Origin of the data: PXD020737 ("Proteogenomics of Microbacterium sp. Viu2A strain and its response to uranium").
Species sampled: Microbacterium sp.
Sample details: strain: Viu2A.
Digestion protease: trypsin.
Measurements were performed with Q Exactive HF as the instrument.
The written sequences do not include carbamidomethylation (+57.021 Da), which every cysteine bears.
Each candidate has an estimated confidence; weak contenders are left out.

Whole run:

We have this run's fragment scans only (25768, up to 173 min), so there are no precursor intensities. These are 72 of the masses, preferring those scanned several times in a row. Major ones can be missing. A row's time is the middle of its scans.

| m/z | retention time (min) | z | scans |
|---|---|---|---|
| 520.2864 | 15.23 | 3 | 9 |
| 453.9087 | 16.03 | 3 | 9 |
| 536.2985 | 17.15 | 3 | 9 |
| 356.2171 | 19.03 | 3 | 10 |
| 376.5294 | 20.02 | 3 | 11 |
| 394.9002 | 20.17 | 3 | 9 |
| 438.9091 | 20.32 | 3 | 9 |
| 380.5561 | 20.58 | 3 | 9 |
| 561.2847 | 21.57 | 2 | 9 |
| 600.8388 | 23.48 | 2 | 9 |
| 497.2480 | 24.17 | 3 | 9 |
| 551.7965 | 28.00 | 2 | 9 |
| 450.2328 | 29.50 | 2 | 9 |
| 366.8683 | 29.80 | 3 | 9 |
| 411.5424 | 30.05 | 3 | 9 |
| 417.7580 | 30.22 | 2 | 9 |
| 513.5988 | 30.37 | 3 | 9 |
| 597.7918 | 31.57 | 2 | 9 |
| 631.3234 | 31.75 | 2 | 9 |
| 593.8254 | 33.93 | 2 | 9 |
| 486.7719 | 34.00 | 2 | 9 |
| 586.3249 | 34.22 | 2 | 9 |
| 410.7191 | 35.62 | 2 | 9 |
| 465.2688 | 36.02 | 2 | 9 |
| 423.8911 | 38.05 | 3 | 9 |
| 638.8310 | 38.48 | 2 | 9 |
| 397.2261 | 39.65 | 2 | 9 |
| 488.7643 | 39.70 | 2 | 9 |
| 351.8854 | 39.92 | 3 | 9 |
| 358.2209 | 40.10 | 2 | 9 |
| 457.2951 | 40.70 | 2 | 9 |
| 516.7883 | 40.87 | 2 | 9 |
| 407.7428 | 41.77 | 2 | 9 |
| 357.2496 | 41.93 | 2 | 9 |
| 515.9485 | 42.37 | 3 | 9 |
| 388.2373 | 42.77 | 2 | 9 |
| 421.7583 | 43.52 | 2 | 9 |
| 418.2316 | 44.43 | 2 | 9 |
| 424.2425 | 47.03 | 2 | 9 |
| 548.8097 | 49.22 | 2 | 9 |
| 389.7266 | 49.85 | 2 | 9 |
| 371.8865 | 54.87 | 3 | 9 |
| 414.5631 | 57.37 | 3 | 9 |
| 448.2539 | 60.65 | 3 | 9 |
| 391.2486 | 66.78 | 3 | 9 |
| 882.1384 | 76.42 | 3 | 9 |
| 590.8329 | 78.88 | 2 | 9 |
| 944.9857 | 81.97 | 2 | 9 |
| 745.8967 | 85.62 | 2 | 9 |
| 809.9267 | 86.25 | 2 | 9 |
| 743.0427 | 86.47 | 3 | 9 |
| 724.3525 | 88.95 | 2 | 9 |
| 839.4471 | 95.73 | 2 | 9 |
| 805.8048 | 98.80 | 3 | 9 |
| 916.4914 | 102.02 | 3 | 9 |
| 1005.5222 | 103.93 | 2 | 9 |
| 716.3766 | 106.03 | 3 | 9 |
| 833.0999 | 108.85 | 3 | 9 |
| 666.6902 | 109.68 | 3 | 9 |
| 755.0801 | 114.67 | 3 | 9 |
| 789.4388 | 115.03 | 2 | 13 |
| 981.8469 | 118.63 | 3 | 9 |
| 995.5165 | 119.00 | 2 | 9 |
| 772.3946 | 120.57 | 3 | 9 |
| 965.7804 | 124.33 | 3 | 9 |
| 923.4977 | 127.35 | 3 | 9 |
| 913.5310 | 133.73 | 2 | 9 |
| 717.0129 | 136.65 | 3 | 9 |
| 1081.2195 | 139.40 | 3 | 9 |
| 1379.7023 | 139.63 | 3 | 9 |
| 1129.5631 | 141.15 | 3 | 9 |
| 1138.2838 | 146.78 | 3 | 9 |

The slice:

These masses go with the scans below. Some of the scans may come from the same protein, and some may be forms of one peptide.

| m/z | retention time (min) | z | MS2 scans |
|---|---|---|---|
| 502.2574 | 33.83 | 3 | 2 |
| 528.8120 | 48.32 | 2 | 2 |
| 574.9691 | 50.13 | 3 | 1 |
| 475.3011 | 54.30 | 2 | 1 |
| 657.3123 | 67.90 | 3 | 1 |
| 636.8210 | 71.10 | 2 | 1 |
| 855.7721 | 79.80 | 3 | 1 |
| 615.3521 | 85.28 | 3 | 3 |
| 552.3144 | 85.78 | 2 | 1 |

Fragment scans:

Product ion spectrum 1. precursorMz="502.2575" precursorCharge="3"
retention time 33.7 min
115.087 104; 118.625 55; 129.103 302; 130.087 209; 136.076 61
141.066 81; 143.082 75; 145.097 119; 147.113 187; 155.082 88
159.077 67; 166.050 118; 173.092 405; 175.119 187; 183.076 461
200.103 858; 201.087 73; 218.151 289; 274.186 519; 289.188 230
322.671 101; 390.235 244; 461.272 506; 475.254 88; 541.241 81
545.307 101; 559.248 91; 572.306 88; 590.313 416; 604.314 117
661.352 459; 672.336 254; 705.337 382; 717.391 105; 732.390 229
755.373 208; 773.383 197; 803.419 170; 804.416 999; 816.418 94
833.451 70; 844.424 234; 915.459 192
Best hit: ADDRTLTAAEATAAK, probability 99%
Fragment assignments:
m/z 461.272: y5
m/z 183.076: internal AE-H2O
m/z 661.352: y7
m/z 590.313: y6
m/z 173.092: internal TA
m/z 129.103: y1-H2O
m/z 218.151: y2
m/z 672.336: b6
m/z 390.235: y4
m/z 844.424: b8
m/z 289.188: y3
m/z 732.390: y8
m/z 130.087: y1-NH3
m/z 755.373: b7-H2O
m/z 773.383: b7
m/z 915.459: b9
m/z 147.113: y1
m/z 145.097: y3^2+
m/z 115.087: internal AA-CO
m/z 322.671: y7-NH3^2+
m/z 816.418: y9-NH3
m/z 559.248: b5
m/z 572.306: y6-H2O
m/z 155.082: internal TA-H2O
m/z 541.241: b5-H2O
m/z 143.082: internal AA
m/z 201.087: internal AE
m/z 833.451: y9
m/z 159.077: a2

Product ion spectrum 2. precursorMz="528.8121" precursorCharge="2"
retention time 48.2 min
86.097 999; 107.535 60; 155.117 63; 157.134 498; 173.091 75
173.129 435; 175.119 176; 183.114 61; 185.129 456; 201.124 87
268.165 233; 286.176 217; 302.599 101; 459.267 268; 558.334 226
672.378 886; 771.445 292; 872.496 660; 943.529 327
Best hit: IATVNVNGIR, probability 99%
Fragment assignments:
m/z 86.097: immonium L/I
m/z 672.378: y6
m/z 872.496: y8
m/z 157.134: a2
m/z 185.129: b2
m/z 173.129: internal TV-CO
m/z 943.529: y9
m/z 771.445: y7
m/z 459.267: y4
m/z 268.165: b3-H2O
m/z 558.334: y5
m/z 286.176: b3
m/z 175.119: y1
m/z 201.124: internal TV
m/z 173.091: internal AT
m/z 183.114: internal TV-H2O

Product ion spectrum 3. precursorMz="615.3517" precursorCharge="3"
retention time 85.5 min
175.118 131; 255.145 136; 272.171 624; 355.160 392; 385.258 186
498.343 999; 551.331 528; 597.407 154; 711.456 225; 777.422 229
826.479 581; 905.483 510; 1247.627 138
Best hit: RPPLSPEQIDNVLIPR, probability 99%
Fragment assignments:
m/z 498.343: y4
m/z 272.171: y2
m/z 826.479: y7
m/z 551.331: b5
m/z 905.483: b8
m/z 355.160: internal PEQ
m/z 777.422: b7
m/z 711.456: y6
m/z 385.258: y3
m/z 597.407: y5
m/z 1247.627: b11
m/z 255.145: y2-NH3
m/z 175.118: y1

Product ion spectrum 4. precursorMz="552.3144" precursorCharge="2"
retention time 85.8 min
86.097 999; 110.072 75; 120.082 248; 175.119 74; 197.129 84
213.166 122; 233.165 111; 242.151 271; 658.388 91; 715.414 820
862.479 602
Best hit: GALFGELIQR, probability 90%
Fragment assignments:
m/z 86.097: immonium L/I
m/z 715.414: y6
m/z 862.479: y7
m/z 242.151: b3
m/z 120.082: immonium F
m/z 658.388: y5
m/z 175.119: y1

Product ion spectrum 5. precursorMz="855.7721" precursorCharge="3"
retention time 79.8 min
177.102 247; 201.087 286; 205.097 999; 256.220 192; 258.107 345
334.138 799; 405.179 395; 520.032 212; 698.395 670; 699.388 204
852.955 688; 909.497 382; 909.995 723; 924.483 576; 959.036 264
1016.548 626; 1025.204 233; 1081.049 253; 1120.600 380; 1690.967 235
Best hit: FGEAEDVLAVEERPVPEPAAGQVR, probability 90%
Fragment assignments:
m/z 205.097: b2
m/z 334.138: b3
m/z 909.995: y17^2+ iso1
m/z 852.955: y16^2+
m/z 698.395: y7
m/z 1016.548: y19^2+
m/z 924.483: y9
m/z 405.179: b4
m/z 909.497: y17^2+
m/z 1120.600: y11
m/z 258.107: internal GEA
m/z 201.087: internal EA
m/z 959.036: y18^2+
m/z 1081.049: y20^2+
m/z 177.102: a2

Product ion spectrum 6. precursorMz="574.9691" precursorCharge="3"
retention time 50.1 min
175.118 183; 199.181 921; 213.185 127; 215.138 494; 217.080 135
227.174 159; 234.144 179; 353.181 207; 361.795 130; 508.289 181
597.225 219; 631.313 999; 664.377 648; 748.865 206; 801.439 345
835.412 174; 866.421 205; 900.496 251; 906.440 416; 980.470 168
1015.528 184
Best hit: LLSEAGHDVHGVVAYR, probability 90%
Fragment assignments:
m/z 199.181: a2
m/z 664.377: y6
m/z 801.439: y7
m/z 900.496: y8
m/z 748.865: y14^2+
m/z 1015.528: y9
m/z 175.118: y1
m/z 508.289: y4
m/z 227.174: b2
m/z 217.080: internal SE

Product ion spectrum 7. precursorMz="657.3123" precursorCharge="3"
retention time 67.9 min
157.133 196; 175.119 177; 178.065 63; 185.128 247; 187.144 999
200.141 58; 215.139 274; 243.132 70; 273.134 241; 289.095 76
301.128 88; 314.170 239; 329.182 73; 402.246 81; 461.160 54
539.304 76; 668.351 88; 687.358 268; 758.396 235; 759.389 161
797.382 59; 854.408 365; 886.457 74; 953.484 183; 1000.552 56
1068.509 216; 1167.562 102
Best hit: TINWCQVDVGEEHGGIR, probability 99%
Fragment assignments:
m/z 187.144: a2
m/z 854.408: y8
m/z 215.139: b2
m/z 273.134: internal NW-CO
m/z 1068.509: y10
m/z 953.484: y9
m/z 175.119: y1
m/z 1167.562: y11
m/z 668.351: y6
m/z 301.128: internal NW
m/z 402.246: y4
m/z 289.095: internal CQ
m/z 539.304: y5
m/z 329.182: b3
m/z 797.382: y7
m/z 461.160: internal NWC
Probable second peptide in the scan: ALELQAPGVMQR (2+, m/z 656.86): b2 185.128, b3 314.170, y6 687.358, y7 758.396, y8 886.457

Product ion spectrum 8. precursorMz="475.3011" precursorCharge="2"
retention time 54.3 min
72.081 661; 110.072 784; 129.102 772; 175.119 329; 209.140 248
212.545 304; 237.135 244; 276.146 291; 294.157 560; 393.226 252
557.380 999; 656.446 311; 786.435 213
Best hit: GVHVLGLVR, probability 90%
Fragment assignments:
m/z 557.380: y5
m/z 110.072: immonium H
m/z 129.102: a2
m/z 72.081: immonium V
m/z 294.157: b3
m/z 175.119: y1
m/z 656.446: y6
m/z 276.146: b3-H2O
m/z 393.226: b4
m/z 209.140: internal VH-CO
m/z 237.135: internal VH

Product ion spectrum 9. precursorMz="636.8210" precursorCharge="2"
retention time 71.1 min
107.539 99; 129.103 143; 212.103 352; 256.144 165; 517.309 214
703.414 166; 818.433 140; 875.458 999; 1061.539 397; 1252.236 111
Best hit: GGPWGDSVAASLR, probability 90%
Fragment assignments:
m/z 875.458: y9
m/z 1061.539: y10
m/z 212.103: b3
m/z 517.309: y5
m/z 703.414: y7
m/z 818.433: y8

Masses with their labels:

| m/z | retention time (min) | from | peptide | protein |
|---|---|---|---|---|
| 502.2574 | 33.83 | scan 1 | ADDRTLTAAEATAAK | pheT |
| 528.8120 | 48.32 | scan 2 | IATVNVNGIR | Exodeoxyribonuclease III (A0AAD3ZYR8) |
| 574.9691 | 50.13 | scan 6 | LLSEAGHDVHGVVAYR | Uroporphyrinogen-III synthase (A0ACD4B4N8) |
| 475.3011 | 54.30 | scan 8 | GVHVLGLVR | Oxidoreductase/dehydrogenase (A0A4Y4B402) |
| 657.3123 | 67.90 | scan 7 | TINWCQVDVGEEHGGIR | pheT |
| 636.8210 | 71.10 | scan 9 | GGPWGDSVAASLR | Uroporphyrinogen-III synthase (A0ACD4B4N8) |
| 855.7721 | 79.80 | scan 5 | FGEAEDVLAVEERPVPEPAAGQVR | Oxidoreductase/dehydrogenase (A0A4Y4B402) |
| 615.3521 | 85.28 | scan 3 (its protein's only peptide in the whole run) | RPPLSPEQIDNVLIPR | ABC transporter permease (A0ACD4BAQ7) (rests on one peptide) |
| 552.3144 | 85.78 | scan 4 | GALFGELIQR | Oxidoreductase/dehydrogenase (A0A4Y4B402) |

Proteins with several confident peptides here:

- Scans 1 and 7: 2 peptides of Phenylalanine--tRNA ligase beta subunit (pheT, A0AAD3X3G0, Microbacterium maritypicum). These scans cover residues 64-80 and 805-819 of its 836 residues.
- Scans 4, 5 and 8: 3 peptides of Oxidoreductase/dehydrogenase (MLI01_14400, A0A4Y4B402, Microbacterium maritypicum). These scans cover residues 9-32, 164-172 and 277-286 of its 325 residues.
- Scans 6 and 9: 2 peptides of Uroporphyrinogen-III synthase (NMQ05_16295, A0ACD4B4N8, Microbacterium maritypicum). These scans cover residues 22-34 and 156-171 of its 265 residues.